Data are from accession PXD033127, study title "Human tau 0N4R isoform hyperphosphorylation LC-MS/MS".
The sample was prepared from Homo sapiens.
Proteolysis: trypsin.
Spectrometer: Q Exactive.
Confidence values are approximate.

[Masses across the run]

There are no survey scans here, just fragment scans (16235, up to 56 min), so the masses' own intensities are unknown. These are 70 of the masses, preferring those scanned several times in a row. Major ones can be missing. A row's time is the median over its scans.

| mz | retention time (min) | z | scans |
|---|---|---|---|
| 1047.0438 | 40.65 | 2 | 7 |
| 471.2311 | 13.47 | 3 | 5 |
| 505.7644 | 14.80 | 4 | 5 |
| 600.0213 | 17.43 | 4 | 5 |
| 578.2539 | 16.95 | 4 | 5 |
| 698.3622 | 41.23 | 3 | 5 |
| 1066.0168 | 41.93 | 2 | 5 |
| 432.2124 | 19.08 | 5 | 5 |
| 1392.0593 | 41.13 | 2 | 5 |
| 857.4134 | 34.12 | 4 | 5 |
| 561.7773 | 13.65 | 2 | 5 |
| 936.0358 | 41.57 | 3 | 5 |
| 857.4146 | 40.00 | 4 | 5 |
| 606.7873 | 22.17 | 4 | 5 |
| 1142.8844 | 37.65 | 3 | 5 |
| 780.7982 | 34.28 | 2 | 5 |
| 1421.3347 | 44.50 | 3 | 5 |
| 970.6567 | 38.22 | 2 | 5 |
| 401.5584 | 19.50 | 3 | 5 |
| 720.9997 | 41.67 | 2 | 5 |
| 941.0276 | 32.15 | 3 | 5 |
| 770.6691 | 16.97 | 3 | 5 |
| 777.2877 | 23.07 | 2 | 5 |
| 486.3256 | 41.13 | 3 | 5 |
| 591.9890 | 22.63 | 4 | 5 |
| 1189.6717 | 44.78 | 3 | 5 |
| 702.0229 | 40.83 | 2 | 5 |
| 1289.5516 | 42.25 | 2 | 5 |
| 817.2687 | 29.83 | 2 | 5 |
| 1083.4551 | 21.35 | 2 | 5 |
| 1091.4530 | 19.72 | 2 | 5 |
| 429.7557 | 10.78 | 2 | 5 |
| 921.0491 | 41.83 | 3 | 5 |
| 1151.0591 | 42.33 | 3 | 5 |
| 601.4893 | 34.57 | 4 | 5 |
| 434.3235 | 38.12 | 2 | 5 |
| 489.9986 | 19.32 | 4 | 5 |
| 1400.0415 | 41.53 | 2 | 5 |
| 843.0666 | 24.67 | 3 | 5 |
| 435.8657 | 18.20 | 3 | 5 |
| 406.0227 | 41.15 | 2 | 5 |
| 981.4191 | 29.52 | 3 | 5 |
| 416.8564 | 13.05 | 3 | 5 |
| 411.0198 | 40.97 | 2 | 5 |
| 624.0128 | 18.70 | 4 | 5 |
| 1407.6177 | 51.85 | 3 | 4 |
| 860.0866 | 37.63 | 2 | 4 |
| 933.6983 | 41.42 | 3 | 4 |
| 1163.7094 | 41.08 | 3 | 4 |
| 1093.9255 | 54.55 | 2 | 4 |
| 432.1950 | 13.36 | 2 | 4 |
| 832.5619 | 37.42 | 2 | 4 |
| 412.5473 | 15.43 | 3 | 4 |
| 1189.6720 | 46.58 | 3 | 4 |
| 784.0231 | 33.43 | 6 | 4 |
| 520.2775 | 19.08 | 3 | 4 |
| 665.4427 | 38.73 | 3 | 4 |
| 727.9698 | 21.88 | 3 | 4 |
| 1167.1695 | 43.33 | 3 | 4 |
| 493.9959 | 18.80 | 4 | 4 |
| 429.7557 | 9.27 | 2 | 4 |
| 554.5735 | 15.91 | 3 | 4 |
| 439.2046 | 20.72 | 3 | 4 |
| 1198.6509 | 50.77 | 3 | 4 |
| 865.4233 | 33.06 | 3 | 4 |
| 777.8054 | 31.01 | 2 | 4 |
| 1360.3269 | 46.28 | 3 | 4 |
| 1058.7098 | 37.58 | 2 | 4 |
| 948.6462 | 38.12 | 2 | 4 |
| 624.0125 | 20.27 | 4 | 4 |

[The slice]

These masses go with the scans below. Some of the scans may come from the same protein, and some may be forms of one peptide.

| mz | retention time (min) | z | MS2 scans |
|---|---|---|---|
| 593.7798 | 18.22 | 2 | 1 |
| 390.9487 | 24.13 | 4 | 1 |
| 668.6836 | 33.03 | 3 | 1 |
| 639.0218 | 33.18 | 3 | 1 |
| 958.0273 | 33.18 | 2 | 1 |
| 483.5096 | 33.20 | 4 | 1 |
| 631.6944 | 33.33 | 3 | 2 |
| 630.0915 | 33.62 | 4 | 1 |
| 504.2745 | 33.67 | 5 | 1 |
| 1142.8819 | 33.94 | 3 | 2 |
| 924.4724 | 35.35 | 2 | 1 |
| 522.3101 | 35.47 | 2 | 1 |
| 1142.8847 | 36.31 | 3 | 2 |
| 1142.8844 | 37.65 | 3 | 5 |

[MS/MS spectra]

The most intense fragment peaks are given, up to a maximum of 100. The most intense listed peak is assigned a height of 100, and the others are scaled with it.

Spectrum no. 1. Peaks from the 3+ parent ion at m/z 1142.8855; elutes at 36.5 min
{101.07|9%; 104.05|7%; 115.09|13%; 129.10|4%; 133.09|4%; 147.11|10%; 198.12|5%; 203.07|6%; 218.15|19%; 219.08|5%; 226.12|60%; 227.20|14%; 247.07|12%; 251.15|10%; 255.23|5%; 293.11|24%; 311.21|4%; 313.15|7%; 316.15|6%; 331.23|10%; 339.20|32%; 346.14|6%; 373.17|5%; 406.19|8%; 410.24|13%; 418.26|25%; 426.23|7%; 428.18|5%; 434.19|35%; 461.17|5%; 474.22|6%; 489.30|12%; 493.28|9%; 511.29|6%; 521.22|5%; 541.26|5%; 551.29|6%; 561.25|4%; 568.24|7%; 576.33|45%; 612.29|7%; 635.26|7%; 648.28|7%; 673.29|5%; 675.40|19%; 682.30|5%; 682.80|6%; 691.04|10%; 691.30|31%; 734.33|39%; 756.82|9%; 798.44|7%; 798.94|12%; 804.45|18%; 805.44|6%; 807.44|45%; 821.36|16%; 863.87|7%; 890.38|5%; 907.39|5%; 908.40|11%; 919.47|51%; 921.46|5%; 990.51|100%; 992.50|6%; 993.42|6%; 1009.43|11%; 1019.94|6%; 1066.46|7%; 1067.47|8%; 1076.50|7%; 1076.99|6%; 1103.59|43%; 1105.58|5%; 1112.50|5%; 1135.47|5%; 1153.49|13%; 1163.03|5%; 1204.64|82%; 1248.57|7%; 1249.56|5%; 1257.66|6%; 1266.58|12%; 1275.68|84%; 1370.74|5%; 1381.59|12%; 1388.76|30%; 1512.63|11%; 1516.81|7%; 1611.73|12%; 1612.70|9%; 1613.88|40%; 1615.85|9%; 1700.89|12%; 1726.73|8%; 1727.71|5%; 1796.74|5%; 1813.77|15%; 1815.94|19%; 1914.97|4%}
Marked peaks: no assignments
What it could be: no reliable match

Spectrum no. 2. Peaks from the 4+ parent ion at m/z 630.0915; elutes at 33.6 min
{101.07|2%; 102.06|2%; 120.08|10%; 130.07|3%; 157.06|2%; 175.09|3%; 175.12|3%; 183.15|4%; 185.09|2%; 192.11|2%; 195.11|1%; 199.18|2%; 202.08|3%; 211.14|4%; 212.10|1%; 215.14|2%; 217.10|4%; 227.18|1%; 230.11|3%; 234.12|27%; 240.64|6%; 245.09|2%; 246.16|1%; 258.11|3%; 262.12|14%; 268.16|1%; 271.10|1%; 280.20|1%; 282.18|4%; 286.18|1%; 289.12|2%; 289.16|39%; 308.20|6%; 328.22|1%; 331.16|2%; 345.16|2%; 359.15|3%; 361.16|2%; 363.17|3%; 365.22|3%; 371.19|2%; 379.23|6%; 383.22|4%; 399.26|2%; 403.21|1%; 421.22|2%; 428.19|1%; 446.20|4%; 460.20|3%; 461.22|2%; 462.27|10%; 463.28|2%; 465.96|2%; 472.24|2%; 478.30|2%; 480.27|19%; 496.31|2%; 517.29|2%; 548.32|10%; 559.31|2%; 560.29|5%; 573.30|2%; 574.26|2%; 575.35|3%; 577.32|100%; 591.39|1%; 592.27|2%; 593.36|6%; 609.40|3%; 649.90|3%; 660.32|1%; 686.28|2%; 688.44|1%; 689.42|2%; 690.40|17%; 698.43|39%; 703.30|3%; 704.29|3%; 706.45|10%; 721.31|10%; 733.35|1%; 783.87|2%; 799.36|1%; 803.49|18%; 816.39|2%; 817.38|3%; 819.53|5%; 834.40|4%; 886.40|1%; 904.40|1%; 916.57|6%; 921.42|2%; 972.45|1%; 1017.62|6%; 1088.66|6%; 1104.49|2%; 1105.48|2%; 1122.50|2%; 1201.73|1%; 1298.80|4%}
Marked peaks: {"175.12": "y1", "246.16": "y2", "192.11": "y3 2+", "480.27": "y4", "240.64": "y4 2+", "577.32": "y5", "289.16": "y5 2+", "690.40": "y6", "803.49": "y7", "916.57": "y8", "1017.62": "y9", "1088.66": "y10", "1298.80": "y12", "649.90": "y12 2+", "698.43": "y13 2+", "465.96": "y13 3+", "262.12": "b2", "363.17": "b3", "592.27": "b5", "721.31": "b6", "834.40": "b7", "1122.50": "b10", "560.29": "y5-NH3", "689.42": "y13-H2O 2+", "245.09": "b2-NH3", "345.16": "b3-H2O", "446.20": "b4-H2O", "574.26": "b5-H2O", "703.30": "b6-H2O", "704.29": "b6-NH3", "816.39": "b7-H2O", "817.38": "b7-NH3", "904.40": "b8-NH3", "1104.49": "b10-H2O", "1105.48": "b10-NH3", "234.12": "a2", "183.15": "int PL-CO", "195.11": "int PP", "199.18": "int IL-CO", "202.08": "int SN", "211.14": "int PL", "212.10": "int NP", "215.14": "int TI", "227.18": "int IL", "230.11": "int TQ", "258.11": "int QE", "268.16": "int LAT-H2O", "282.18": "int PLA", "286.18": "int LAT", "308.20": "int PPL", "328.22": "int TIL", "331.16": "int TTQ", "359.15": "int TQE", "371.19": "int QEL", "379.23": "int PPLA", "399.26": "int LATI", "403.21": "int PPHA", "460.20": "int TTQE", "496.31": "int PLATI", "593.36": "int PPLATI", "609.40": "int PLATIL", "101.07": "Imm-Q", "102.06": "Imm-E", "120.08": "Imm-F"}
What it could be:
1. NFTTQELSSNPPLATILIPPHAR - confident

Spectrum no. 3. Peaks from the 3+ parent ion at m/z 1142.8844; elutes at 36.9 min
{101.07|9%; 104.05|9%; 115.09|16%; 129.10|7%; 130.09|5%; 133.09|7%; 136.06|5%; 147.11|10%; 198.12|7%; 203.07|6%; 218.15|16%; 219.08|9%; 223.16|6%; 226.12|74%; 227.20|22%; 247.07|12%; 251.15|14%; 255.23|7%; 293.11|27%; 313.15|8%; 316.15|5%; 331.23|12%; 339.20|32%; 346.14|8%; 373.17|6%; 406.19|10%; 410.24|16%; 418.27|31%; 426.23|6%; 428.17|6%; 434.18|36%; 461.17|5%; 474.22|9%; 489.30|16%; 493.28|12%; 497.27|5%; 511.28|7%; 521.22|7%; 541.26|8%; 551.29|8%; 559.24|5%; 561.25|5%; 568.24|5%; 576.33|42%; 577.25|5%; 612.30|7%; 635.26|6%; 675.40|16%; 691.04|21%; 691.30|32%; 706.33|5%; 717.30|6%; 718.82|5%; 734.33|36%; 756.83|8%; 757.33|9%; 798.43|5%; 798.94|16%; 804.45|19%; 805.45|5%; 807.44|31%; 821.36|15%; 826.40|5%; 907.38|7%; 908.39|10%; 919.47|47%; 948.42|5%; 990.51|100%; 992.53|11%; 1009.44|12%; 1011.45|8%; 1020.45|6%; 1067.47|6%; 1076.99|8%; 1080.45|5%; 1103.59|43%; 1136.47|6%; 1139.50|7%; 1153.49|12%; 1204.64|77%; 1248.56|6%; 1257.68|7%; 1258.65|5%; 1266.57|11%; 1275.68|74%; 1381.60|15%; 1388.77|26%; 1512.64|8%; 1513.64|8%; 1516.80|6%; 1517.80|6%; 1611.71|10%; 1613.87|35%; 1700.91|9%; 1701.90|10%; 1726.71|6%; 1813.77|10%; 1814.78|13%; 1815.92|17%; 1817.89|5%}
Marked peaks: {"147.11": "y1", "1103.59": "y9", "129.10": "y1-H2O", "130.09": "y1-NH3", "101.07": "Imm-Q", "104.05": "Imm-M"}
What it could be:
1. YWILPQC[Carbamidomethyl]GGIFVEGMESGEGLEEIAKEKEK - tentative
2. VYQMILEC[Carbamidomethyl]GGSSGTSREKGPEGVSPSQAHLHK - doubtful

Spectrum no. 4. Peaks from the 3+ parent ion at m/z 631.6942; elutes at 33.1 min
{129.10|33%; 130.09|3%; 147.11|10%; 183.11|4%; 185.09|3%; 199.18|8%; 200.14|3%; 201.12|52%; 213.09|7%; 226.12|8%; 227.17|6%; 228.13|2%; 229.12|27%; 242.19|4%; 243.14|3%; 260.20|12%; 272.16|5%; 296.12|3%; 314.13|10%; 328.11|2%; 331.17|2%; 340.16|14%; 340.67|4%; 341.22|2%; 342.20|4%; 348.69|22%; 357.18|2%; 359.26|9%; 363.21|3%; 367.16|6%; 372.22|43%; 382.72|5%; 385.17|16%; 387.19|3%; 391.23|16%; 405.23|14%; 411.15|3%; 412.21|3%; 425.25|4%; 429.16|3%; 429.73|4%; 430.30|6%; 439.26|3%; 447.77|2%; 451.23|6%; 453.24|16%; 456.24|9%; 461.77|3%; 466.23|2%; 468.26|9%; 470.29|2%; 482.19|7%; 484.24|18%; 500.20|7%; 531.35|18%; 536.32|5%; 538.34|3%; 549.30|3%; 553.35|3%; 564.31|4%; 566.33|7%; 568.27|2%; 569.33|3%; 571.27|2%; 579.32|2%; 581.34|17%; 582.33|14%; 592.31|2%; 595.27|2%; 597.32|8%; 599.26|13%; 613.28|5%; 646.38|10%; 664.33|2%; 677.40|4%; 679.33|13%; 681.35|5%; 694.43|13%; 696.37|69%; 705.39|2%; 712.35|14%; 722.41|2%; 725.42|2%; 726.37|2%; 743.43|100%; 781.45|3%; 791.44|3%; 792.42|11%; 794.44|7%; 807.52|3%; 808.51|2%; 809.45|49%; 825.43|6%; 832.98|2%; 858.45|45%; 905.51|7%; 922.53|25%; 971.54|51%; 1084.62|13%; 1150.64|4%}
Marked peaks: {"147.11": "y1", "260.20": "y2", "359.26": "y3", "430.30": "y4", "531.35": "y5", "646.38": "y6", "743.43": "y7", "372.22": "y7 2+", "858.45": "y8", "429.73": "y8 2+", "971.54": "y9", "1084.62": "y10", "832.98": "y15 2+", "229.12": "b2", "696.37": "b6", "348.69": "b6 2+", "809.45": "b7", "405.23": "b7 2+", "922.53": "b8", "461.77": "b8 2+", "1150.64": "b10", "129.10": "y1-H2O", "130.09": "y1-NH3", "242.19": "y2-H2O", "725.42": "y7-H2O", "363.21": "y7-H2O 2+", "564.31": "b5-H2O", "679.33": "b6-NH3", "791.44": "b7-H2O", "792.42": "b7-NH3", "905.51": "b8-NH3", "201.12": "a2", "781.45": "a7", "185.09": "int DP-CO", "199.18": "int LL-CO", "200.14": "int NL-CO", "213.09": "int DP", "226.12": "int PQ", "227.17": "int LL", "228.13": "int NL", "272.16": "int TAV", "296.12": "int PDT-H2O", "314.13": "int PDT", "328.11": "int DPD", "340.16": "int PQN", "341.22": "int NLL", "342.20": "int LLD", "385.17": "int PDTA", "387.19": "int DTAV", "429.16": "int DPDT", "453.24": "int PQNL", "468.26": "int KPQN", "484.24": "int PDTAV", "566.33": "int PQNLL", "597.32": "int PDTAVL"}
What it could be:
1. DIKPQNLLLDPDTAVLK - confident

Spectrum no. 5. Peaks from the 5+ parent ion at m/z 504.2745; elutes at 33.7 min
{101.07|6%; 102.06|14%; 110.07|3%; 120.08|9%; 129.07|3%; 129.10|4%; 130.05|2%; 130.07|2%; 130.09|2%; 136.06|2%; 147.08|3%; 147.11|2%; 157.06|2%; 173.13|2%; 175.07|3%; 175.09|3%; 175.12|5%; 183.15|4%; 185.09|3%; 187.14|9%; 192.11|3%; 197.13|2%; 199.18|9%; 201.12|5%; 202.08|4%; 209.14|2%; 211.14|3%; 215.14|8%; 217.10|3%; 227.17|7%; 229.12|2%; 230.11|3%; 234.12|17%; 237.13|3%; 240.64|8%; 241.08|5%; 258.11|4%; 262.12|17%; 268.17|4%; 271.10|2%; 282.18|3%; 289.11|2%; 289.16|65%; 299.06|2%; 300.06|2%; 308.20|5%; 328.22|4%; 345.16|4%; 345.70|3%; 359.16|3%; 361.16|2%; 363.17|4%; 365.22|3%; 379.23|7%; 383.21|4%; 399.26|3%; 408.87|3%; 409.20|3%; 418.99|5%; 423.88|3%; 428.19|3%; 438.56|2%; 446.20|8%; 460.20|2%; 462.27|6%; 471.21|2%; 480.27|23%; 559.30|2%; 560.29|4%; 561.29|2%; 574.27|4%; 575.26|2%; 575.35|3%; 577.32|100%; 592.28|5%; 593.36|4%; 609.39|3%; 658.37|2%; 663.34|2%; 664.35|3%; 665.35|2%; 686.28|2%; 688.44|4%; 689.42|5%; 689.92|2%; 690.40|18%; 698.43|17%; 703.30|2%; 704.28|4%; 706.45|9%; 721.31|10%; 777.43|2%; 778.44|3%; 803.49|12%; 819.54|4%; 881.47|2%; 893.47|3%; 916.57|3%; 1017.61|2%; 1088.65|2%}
The same neutral mass as scan 2, in a different charge state and at about the same time. The peaks in common include that scan's y5, y5 2+, y6, y7, y8, y9, y10 and y13 2+.
Marked peaks: {"175.12": "y1", "383.21": "y3", "192.11": "y3 2+", "480.27": "y4", "240.64": "y4 2+", "577.32": "y5", "289.16": "y5 2+", "690.40": "y6", "345.70": "y6 2+", "803.49": "y7", "916.57": "y8", "1017.61": "y9", "1088.65": "y10", "698.43": "y13 2+", "262.12": "b2", "363.17": "b3", "592.28": "b5", "721.31": "b6", "560.29": "y5-NH3", "689.42": "y13-H2O 2+", "689.92": "y13-NH3 2+", "345.16": "b3-H2O", "446.20": "b4-H2O", "574.27": "b5-H2O", "703.30": "b6-H2O", "704.28": "b6-NH3", "234.12": "a2", "147.08": "int SS-CO", "157.06": "int SS-H2O", "173.13": "int LS-CO", "175.07": "int SS", "183.15": "int PL-CO", "187.14": "int TI-CO", "197.13": "int TI-H2O", "199.18": "int IL-CO", "201.12": "int LS", "202.08": "int SN", "211.14": "int PL", "215.14": "int TI", "227.17": "int IL", "230.11": "int TQ", "258.11": "int QE", "271.10": "int SSN-H2O", "282.18": "int PLA", "289.11": "int SSN", "308.20": "int PPL", "328.22": "int TIL", "359.16": "int TQE", "379.23": "int PPLA", "399.26": "int LATI", "460.20": "int TTQE", "593.36": "int PPLATI", "609.39": "int PLATIL", "101.07": "Imm-Q", "102.06": "Imm-E", "110.07": "Imm-H", "120.08": "Imm-F"}
What it could be:
1. NFTTQELSSNPPLATILIPPHAR - confident

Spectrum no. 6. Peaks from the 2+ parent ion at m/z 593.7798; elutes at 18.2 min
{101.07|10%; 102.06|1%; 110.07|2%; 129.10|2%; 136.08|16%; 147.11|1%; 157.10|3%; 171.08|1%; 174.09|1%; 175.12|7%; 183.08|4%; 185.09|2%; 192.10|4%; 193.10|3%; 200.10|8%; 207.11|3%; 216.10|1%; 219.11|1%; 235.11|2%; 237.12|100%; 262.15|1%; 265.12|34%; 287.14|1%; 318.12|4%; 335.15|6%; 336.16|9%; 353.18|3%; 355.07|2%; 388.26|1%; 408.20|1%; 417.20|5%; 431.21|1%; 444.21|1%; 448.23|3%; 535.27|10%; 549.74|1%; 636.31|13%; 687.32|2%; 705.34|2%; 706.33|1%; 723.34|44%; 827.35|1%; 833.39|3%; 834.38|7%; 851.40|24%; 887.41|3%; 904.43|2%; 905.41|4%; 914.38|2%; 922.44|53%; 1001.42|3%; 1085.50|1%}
Marked peaks: {"147.11": "y1", "636.31": "y5", "723.34": "y6", "851.40": "y7", "922.44": "y8", "1085.50": "y9", "265.12": "b2", "336.16": "b3", "129.10": "y1-H2O", "705.34": "y6-H2O", "833.39": "y7-H2O", "834.38": "y7-NH3", "417.20": "y7-H2O 2+", "904.43": "y8-H2O", "905.41": "y8-NH3", "237.12": "a2", "200.10": "int AQ", "207.11": "int YA-CO", "216.10": "int QS", "235.11": "int YA", "287.14": "int AQS", "101.07": "Imm-Q", "136.08": "Imm-Y"}
What it could be:
1. TYAQSSKC[Carbamidomethyl]NK - confident

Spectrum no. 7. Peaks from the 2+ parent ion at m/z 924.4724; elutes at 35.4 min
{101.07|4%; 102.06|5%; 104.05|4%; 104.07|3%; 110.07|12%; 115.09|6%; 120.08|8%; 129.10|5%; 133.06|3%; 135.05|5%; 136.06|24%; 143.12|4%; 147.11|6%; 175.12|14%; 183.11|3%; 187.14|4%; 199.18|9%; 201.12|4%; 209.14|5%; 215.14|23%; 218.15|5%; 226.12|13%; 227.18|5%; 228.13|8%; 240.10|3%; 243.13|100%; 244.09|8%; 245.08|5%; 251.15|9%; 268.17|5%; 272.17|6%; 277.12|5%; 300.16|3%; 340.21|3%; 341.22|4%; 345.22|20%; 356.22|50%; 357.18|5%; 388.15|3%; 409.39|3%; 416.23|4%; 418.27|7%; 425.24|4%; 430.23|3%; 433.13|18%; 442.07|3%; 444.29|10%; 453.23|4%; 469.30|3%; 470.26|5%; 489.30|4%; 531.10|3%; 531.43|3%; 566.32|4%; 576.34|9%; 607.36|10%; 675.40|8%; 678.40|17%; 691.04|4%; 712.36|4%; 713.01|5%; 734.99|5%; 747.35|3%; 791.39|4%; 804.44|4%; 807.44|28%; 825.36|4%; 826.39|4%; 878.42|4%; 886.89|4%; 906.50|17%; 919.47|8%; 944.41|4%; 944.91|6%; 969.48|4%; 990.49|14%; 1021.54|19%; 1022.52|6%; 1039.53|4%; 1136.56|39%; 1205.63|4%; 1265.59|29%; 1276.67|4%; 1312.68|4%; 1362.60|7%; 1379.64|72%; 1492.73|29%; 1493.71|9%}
Marked peaks: {"175.12": "y1", "345.22": "y3", "444.29": "y4", "607.36": "y5", "678.40": "y6", "807.44": "y7", "906.50": "y8", "1021.54": "y9", "1136.56": "y10", "1265.59": "y11", "1379.64": "y12", "1492.73": "y13", "243.13": "b2", "356.22": "b3", "469.30": "b4", "566.32": "b5-NH3", "215.14": "a2", "199.18": "int II-CO", "227.18": "int II", "228.13": "int IN", "244.09": "int NE", "245.08": "int ED", "300.16": "int VEA", "341.22": "int IIN", "357.18": "int INE", "470.26": "int EIIN", "102.06": "Imm-E"}
What it could be:
1. LEIINEDDVEAYVGLR - confident

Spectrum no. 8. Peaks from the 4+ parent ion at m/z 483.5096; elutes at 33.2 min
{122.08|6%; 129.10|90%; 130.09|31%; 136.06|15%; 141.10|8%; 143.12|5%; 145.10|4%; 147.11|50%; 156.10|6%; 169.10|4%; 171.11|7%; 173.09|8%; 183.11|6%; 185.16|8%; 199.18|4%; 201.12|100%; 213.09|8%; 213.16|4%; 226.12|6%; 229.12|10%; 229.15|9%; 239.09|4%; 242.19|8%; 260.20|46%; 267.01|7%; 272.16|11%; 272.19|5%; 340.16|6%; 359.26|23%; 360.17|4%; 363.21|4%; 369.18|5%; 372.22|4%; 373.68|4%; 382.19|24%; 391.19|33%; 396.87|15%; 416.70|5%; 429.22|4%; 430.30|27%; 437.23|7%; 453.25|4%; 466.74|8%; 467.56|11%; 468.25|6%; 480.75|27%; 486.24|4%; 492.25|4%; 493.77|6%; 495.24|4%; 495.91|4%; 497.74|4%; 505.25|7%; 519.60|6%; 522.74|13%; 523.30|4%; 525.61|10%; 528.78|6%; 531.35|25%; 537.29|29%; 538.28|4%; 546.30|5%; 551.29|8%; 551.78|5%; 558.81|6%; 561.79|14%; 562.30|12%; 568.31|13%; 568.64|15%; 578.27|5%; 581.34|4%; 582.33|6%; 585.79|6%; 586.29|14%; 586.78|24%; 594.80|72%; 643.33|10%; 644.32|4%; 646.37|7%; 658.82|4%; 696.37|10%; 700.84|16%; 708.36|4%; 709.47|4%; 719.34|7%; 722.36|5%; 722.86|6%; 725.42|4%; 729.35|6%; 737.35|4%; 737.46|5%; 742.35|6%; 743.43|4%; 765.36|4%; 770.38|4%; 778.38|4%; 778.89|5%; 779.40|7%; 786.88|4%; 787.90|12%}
Against scan 4, the neutral mass is about 37.95 Da heavier. Recurring here: that scan's y1, y2, y3, y4, y5, y6, y7 and y7 2+.
Marked peaks: {"147.11": "y1", "260.20": "y2", "359.26": "y3", "430.30": "y4", "531.35": "y5", "646.37": "y6", "743.43": "y7", "372.22": "y7 2+", "505.25": "y9 2+", "561.79": "y10 2+", "787.90": "y14 2+", "568.31": "y15 3+", "229.12": "b2", "582.33": "b5", "696.37": "b6", "594.80": "b10 2+", "643.33": "b11 2+", "700.84": "b12 2+", "786.88": "b14 2+", "129.10": "y1-H2O", "130.09": "y1-NH3", "242.19": "y2-H2O", "725.42": "y7-H2O", "363.21": "y7-H2O 2+", "585.79": "b10-H2O 2+", "586.29": "b10-NH3 2+", "778.38": "b14-NH3 2+", "201.12": "a2", "143.12": "int AV-CO", "145.10": "int TA-CO", "171.11": "int AV", "173.09": "int TA", "185.16": "int VL-CO", "213.09": "int PD", "213.16": "int VL", "226.12": "int PQ", "272.16": "int TAV", "340.16": "int PQN", "453.25": "int PQNL", "568.64": "y15 3+ 13C"}
What it could be:
1. DIKPQNLLLDPDTAVLK plus a calcium ion in place of two protons (+37.947 Da), site not determined - fairly confident

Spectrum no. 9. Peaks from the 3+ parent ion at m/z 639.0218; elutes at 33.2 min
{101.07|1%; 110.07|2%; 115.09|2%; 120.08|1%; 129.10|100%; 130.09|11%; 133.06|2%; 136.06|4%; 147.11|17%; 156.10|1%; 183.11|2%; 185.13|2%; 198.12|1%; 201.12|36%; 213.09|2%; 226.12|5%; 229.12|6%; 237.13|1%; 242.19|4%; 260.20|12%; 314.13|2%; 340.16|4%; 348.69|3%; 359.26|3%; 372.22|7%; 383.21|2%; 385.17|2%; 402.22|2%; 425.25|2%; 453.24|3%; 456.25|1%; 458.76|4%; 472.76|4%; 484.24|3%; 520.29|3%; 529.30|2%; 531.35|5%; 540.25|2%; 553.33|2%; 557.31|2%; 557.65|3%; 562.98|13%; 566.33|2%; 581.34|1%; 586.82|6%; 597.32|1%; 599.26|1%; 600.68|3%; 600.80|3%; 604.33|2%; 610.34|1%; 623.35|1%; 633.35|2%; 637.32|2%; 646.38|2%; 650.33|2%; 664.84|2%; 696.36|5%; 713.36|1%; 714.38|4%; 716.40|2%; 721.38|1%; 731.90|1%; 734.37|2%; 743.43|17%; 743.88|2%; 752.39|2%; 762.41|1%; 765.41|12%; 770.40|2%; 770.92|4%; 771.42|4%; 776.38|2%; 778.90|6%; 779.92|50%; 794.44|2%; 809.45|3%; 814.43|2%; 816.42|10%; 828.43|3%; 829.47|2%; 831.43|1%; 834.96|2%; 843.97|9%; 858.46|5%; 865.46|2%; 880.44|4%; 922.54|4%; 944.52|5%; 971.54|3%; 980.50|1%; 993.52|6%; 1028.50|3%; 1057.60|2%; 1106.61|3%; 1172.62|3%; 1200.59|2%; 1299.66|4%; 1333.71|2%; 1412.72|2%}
Marked peaks: no assignments
What it could be: no reliable match

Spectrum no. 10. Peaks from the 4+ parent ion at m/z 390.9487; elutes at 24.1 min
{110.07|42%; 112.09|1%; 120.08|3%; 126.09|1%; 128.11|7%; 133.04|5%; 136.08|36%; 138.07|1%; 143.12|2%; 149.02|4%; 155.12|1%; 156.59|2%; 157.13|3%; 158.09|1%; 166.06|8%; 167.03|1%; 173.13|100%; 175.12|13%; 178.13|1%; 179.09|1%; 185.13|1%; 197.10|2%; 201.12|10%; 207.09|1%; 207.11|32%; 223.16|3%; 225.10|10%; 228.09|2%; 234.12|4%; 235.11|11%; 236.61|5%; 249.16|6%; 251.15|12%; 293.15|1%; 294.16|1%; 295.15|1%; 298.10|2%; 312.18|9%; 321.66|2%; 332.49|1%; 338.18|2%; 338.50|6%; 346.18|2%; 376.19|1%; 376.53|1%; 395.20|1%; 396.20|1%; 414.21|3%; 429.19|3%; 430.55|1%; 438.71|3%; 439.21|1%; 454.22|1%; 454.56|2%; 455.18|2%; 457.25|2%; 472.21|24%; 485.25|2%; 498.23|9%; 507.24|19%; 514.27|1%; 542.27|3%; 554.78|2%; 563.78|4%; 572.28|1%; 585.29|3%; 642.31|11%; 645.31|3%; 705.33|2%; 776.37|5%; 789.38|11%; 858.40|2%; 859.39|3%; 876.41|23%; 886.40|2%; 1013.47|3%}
Marked peaks: {"175.12": "y1", "312.18": "y2", "156.59": "y2 2+", "472.21": "y3", "236.61": "y3 2+", "585.29": "y4", "293.15": "y4 2+", "642.31": "y5", "321.66": "y5 2+", "789.38": "y6", "395.20": "y6 2+", "876.41": "y7", "438.71": "y7 2+", "1013.47": "y8", "507.24": "y8 2+", "338.50": "y8 3+", "563.78": "y9 2+", "376.19": "y9 3+", "645.31": "y10 2+", "430.55": "y10 3+", "201.12": "b2", "158.09": "y1-NH3", "295.15": "y2-NH3", "455.18": "y3-NH3", "228.09": "y3-NH3 2+", "858.40": "y7-H2O", "859.39": "y7-NH3", "498.23": "y8-H2O 2+", "554.78": "y9-H2O 2+", "173.13": "a2", "157.13": "int LA-CO", "185.13": "int LA", "197.10": "int HS-CO", "207.09": "int HS-H2O", "207.11": "int AY-CO", "223.16": "int IH-CO", "225.10": "int HS", "235.11": "int AY", "251.15": "int IH", "298.10": "int C[Carbamidomethyl]H", "338.18": "int IHS", "414.21": "int YIH", "429.19": "int HSFG", "485.25": "int AYIH", "110.07": "Imm-H", "112.09": "Imm-R-NH3", "120.08": "Imm-F", "133.04": "Imm-C(cam)", "136.08": "Imm-Y", "376.53": "y9 3+ 13C"}
What it could be:
1. SLAYIHSFGIC[Carbamidomethyl]HR - confident

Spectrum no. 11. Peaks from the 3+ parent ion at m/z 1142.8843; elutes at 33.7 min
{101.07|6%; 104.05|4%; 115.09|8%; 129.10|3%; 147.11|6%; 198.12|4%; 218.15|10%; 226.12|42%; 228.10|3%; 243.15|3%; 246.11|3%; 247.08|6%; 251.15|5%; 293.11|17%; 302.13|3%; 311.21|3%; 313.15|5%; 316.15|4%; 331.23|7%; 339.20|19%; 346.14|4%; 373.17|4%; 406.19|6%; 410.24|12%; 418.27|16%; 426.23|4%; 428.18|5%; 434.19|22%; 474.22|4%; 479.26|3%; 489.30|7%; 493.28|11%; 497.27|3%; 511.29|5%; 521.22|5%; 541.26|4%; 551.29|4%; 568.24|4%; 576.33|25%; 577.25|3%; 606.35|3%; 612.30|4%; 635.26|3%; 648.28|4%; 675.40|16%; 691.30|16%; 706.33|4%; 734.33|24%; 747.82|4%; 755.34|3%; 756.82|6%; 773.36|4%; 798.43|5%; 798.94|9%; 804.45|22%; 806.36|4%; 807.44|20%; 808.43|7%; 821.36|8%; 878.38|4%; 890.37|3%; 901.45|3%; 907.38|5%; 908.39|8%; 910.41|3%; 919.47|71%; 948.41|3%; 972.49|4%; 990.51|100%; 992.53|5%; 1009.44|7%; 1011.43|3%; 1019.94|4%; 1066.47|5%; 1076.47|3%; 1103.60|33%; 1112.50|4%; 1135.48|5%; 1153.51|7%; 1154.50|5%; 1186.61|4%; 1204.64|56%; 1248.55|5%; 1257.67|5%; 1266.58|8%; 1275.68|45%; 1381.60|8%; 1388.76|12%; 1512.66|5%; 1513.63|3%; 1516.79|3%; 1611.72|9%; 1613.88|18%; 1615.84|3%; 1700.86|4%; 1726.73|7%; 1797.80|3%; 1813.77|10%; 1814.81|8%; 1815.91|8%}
Marked peaks: {"147.11": "y1", "1103.60": "y9", "129.10": "y1-H2O", "479.26": "y8-NH3 2+", "101.07": "Imm-Q", "104.05": "Imm-M"}
What it could be:
1. YWILPQC[Carbamidomethyl]GGIFVEGMESGEGLEEIAKEKEK - tentative

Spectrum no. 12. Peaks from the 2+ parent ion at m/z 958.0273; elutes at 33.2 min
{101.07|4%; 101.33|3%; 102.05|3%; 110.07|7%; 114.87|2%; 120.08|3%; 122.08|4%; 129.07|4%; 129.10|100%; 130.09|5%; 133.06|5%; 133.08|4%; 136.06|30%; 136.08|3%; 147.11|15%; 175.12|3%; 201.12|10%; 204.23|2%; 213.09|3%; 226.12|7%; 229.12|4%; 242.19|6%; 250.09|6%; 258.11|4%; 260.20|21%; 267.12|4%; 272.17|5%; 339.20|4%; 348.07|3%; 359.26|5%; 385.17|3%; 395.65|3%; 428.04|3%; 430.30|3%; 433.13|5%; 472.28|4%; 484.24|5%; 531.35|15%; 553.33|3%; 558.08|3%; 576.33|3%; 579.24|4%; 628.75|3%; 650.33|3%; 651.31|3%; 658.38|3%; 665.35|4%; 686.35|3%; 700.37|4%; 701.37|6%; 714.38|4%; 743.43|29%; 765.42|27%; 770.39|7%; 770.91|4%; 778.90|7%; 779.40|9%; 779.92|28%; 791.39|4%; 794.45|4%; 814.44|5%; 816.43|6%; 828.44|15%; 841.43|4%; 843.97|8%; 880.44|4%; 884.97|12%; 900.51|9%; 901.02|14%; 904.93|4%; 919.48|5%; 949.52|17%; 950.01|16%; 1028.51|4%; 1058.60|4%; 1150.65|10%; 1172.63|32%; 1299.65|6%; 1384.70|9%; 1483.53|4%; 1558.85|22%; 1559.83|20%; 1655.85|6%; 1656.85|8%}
Compared with scan 4, the neutral mass is about 21.98 Da heavier. Recurring here: scan 4's b2, y1, y2, y3, y4, y5 and y7. Shifted by that mass, divided by the ion's charge: that scan's b10 to 1172.63, y8 to 880.44, y15 2+ to 843.97.
Marked peaks: {"147.11": "y1", "260.20": "y2", "359.26": "y3", "430.30": "y4", "531.35": "y5", "743.43": "y7", "880.44": "y8", "1558.85": "y14", "779.92": "y14 2+", "843.97": "y15 2+", "900.51": "y16 2+", "229.12": "b2", "1172.63": "b10", "1384.70": "b12", "778.90": "b14 2+", "1655.85": "b15", "828.44": "b15 2+", "884.97": "b16 2+", "129.10": "y1-H2O", "130.09": "y1-NH3", "242.19": "y2-H2O", "339.20": "b3-H2O", "770.39": "b14-NH3 2+", "201.12": "a2", "949.52": "parent-NH3 2+", "385.17": "int PDTA", "101.07": "Imm-Q", "779.40": "b14 2+ 13C", "901.02": "y16 2+ 13C", "1656.85": "b15 13C"}
What it could be:
1. DIKPQNLLLDPDTAVLK, carrying a sodium ion in place of a proton (+21.982 Da) at an undetermined site - fairly confident

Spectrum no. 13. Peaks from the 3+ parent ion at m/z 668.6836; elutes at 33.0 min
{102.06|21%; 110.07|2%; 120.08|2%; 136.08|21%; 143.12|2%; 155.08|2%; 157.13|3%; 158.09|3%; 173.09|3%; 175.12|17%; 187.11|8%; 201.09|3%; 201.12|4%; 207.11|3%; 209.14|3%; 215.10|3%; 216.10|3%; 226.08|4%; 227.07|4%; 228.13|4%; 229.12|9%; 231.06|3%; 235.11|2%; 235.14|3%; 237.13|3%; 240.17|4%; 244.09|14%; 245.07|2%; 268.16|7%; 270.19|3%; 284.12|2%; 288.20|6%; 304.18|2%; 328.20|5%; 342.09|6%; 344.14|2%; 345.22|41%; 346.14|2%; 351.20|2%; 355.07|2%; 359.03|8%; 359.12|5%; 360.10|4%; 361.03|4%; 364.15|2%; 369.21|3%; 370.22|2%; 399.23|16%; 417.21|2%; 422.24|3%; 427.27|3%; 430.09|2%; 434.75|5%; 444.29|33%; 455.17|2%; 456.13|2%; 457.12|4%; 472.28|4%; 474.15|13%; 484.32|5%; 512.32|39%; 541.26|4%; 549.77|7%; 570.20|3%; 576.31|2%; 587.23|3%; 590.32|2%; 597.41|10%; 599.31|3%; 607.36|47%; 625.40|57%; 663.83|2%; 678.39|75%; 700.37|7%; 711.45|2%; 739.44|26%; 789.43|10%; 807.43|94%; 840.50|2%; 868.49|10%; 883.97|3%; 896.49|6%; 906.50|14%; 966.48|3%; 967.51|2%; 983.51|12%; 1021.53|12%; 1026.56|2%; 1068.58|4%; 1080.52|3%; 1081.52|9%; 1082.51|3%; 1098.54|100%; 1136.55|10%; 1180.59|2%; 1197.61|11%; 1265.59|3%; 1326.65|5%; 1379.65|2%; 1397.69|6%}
Compared with scan 7, the neutral mass is about 156.10 Da heavier. The peaks in common include scan 7's y5, y6, y7, y8, y9, y10, y11 and y12. Moved by the same mass: that scan's b2 to 399.23 (b3 here), b3 to 512.32 (b4 here), b4 to 625.40 (b5 here).
Marked peaks: {"175.12": "y1", "288.20": "y2", "345.22": "y3", "444.29": "y4", "607.36": "y5", "304.18": "y5 2+", "678.39": "y6", "807.43": "y7", "906.50": "y8", "1021.53": "y9", "1136.55": "y10", "1265.59": "y11", "1379.65": "y12", "270.19": "b2", "399.23": "b3", "512.32": "b4", "625.40": "b5", "739.44": "b6", "370.22": "b6 2+", "868.49": "b7", "434.75": "b7 2+", "983.51": "b8", "1098.54": "b9", "549.77": "b9 2+", "1197.61": "b10", "599.31": "b10 2+", "1326.65": "b11", "663.83": "b11 2+", "1397.69": "b12", "158.09": "y1-NH3", "328.20": "y3-NH3", "427.27": "y4-NH3", "789.43": "y7-H2O", "1080.52": "b9-H2O", "1081.52": "b9-NH3", "541.26": "b9-NH3 2+", "1180.59": "b10-NH3", "484.32": "a4", "597.41": "a5", "711.45": "a6", "840.50": "a7", "173.09": "int EA-CO", "187.11": "int DV-CO", "201.09": "int EA", "201.12": "int VE-CO", "207.11": "int AY-CO", "215.10": "int DV", "216.10": "int NE-CO", "226.08": "int NE-H2O", "227.07": "int ED-H2O", "228.13": "int IN", "229.12": "int VE", "231.06": "int DD", "235.11": "int AY", "244.09": "int NE", "245.07": "int ED", "342.09": "int EDD-H2O", "344.14": "int DVE", "346.14": "int EAY-H2O", "359.12": "int NED", "360.10": "int EDD", "364.15": "int EAY", "474.15": "int NEDD", "102.06": "Imm-E", "136.08": "Imm-Y"}
What it could be:
1. RLEIINEDDVEAYVGLR - confident

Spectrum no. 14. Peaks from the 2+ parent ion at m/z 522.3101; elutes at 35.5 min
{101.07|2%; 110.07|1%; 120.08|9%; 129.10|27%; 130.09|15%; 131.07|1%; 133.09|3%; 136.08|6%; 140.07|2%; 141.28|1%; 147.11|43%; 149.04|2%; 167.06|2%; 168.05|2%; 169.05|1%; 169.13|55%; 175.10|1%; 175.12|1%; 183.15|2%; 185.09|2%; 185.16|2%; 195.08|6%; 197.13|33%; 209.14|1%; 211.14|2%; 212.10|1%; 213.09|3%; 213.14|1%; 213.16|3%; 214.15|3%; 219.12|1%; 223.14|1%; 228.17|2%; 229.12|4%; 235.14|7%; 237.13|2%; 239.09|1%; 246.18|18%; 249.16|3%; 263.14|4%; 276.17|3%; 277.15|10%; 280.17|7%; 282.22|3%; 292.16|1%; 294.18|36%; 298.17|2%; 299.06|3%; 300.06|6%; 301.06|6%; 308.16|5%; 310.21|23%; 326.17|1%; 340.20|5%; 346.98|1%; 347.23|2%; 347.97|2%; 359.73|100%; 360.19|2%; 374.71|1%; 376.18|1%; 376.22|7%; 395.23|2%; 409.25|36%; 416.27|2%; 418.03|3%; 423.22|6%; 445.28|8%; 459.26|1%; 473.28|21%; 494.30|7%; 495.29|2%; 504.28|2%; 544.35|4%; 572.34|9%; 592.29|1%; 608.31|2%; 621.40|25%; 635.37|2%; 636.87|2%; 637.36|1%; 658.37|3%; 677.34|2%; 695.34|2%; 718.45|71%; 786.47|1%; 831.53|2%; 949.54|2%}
Marked peaks: {"147.11": "y1", "246.18": "y2", "409.25": "y3", "621.40": "y5", "718.45": "y6", "359.73": "y6 2+", "831.53": "y7", "416.27": "y7 2+", "213.09": "b2", "326.17": "b3", "423.22": "b4", "635.37": "b6", "129.10": "y1-H2O", "130.09": "y1-NH3", "228.17": "y2-H2O", "195.08": "b2-H2O", "308.16": "b3-H2O", "504.28": "b5-H2O", "185.09": "a2", "298.17": "a3", "395.23": "a4", "169.13": "int PV-CO", "183.15": "int LP-CO", "185.16": "int VI-CO", "197.13": "int PV", "211.14": "int LP", "213.16": "int VI", "235.14": "int YV-CO", "249.16": "int IY-CO", "263.14": "int YV", "277.15": "int IY", "310.21": "int LPV", "376.22": "int VIY", "473.28": "int PVIY", "572.34": "int PVIYV", "101.07": "Imm-Q", "136.08": "Imm-Y"}
What it could be:
1. [Gln->pyro-Glu]-QTLPVIYVK - confident

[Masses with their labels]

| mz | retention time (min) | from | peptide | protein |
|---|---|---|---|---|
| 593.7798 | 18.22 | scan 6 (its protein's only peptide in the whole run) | TYAQSSKC[Carbamidomethyl]NK | CD72 (rests on one peptide) |
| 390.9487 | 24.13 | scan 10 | SLAYIHSFGIC[Carbamidomethyl]HR | GSK3B |
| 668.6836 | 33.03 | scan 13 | RLEIINEDDVEAYVGLR | NTRK2 |
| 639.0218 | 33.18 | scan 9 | no label | - |
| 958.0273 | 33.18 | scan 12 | DIKPQNLLLDPDTAVLK plus a sodium ion in place of a proton (+21.982 Da), site not determined | GSK3B |
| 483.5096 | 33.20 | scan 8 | DIKPQNLLLDPDTAVLK plus a calcium ion in place of two protons (+37.947 Da), site not determined | GSK3B |
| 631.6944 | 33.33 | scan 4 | DIKPQNLLLDPDTAVLK | GSK3B |
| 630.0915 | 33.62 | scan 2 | NFTTQELSSNPPLATILIPPHAR | GSK3B |
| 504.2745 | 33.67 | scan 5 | NFTTQELSSNPPLATILIPPHAR | GSK3B |
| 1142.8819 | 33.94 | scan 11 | YWILPQC[Carbamidomethyl]GGIFVEGMESGEGLEEIAKEKEK (uncertain) | - |
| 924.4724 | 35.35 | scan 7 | LEIINEDDVEAYVGLR | NTRK2 |
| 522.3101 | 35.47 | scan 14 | [Gln->pyro-Glu]-QTLPVIYVK | GSK3B |
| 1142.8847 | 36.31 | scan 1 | no label | - |
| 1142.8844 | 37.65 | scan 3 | YWILPQC[Carbamidomethyl]GGIFVEGMESGEGLEEIAKEKEK (uncertain) | - |

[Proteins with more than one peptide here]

- Scans 2, 4, 5, 8, 10, 12 and 14: 4 peptides of Glycogen synthase kinase-3 beta (GSK3B, P49841). These scans cover residues 151-159, 168-197 and 361-383 of its 420 residues.
- Scans 7 and 13: 2 peptides of BDNF/NT-3 growth factors receptor (NTRK2, Q16620). These scans cover residues 78-94 of its 822 residues.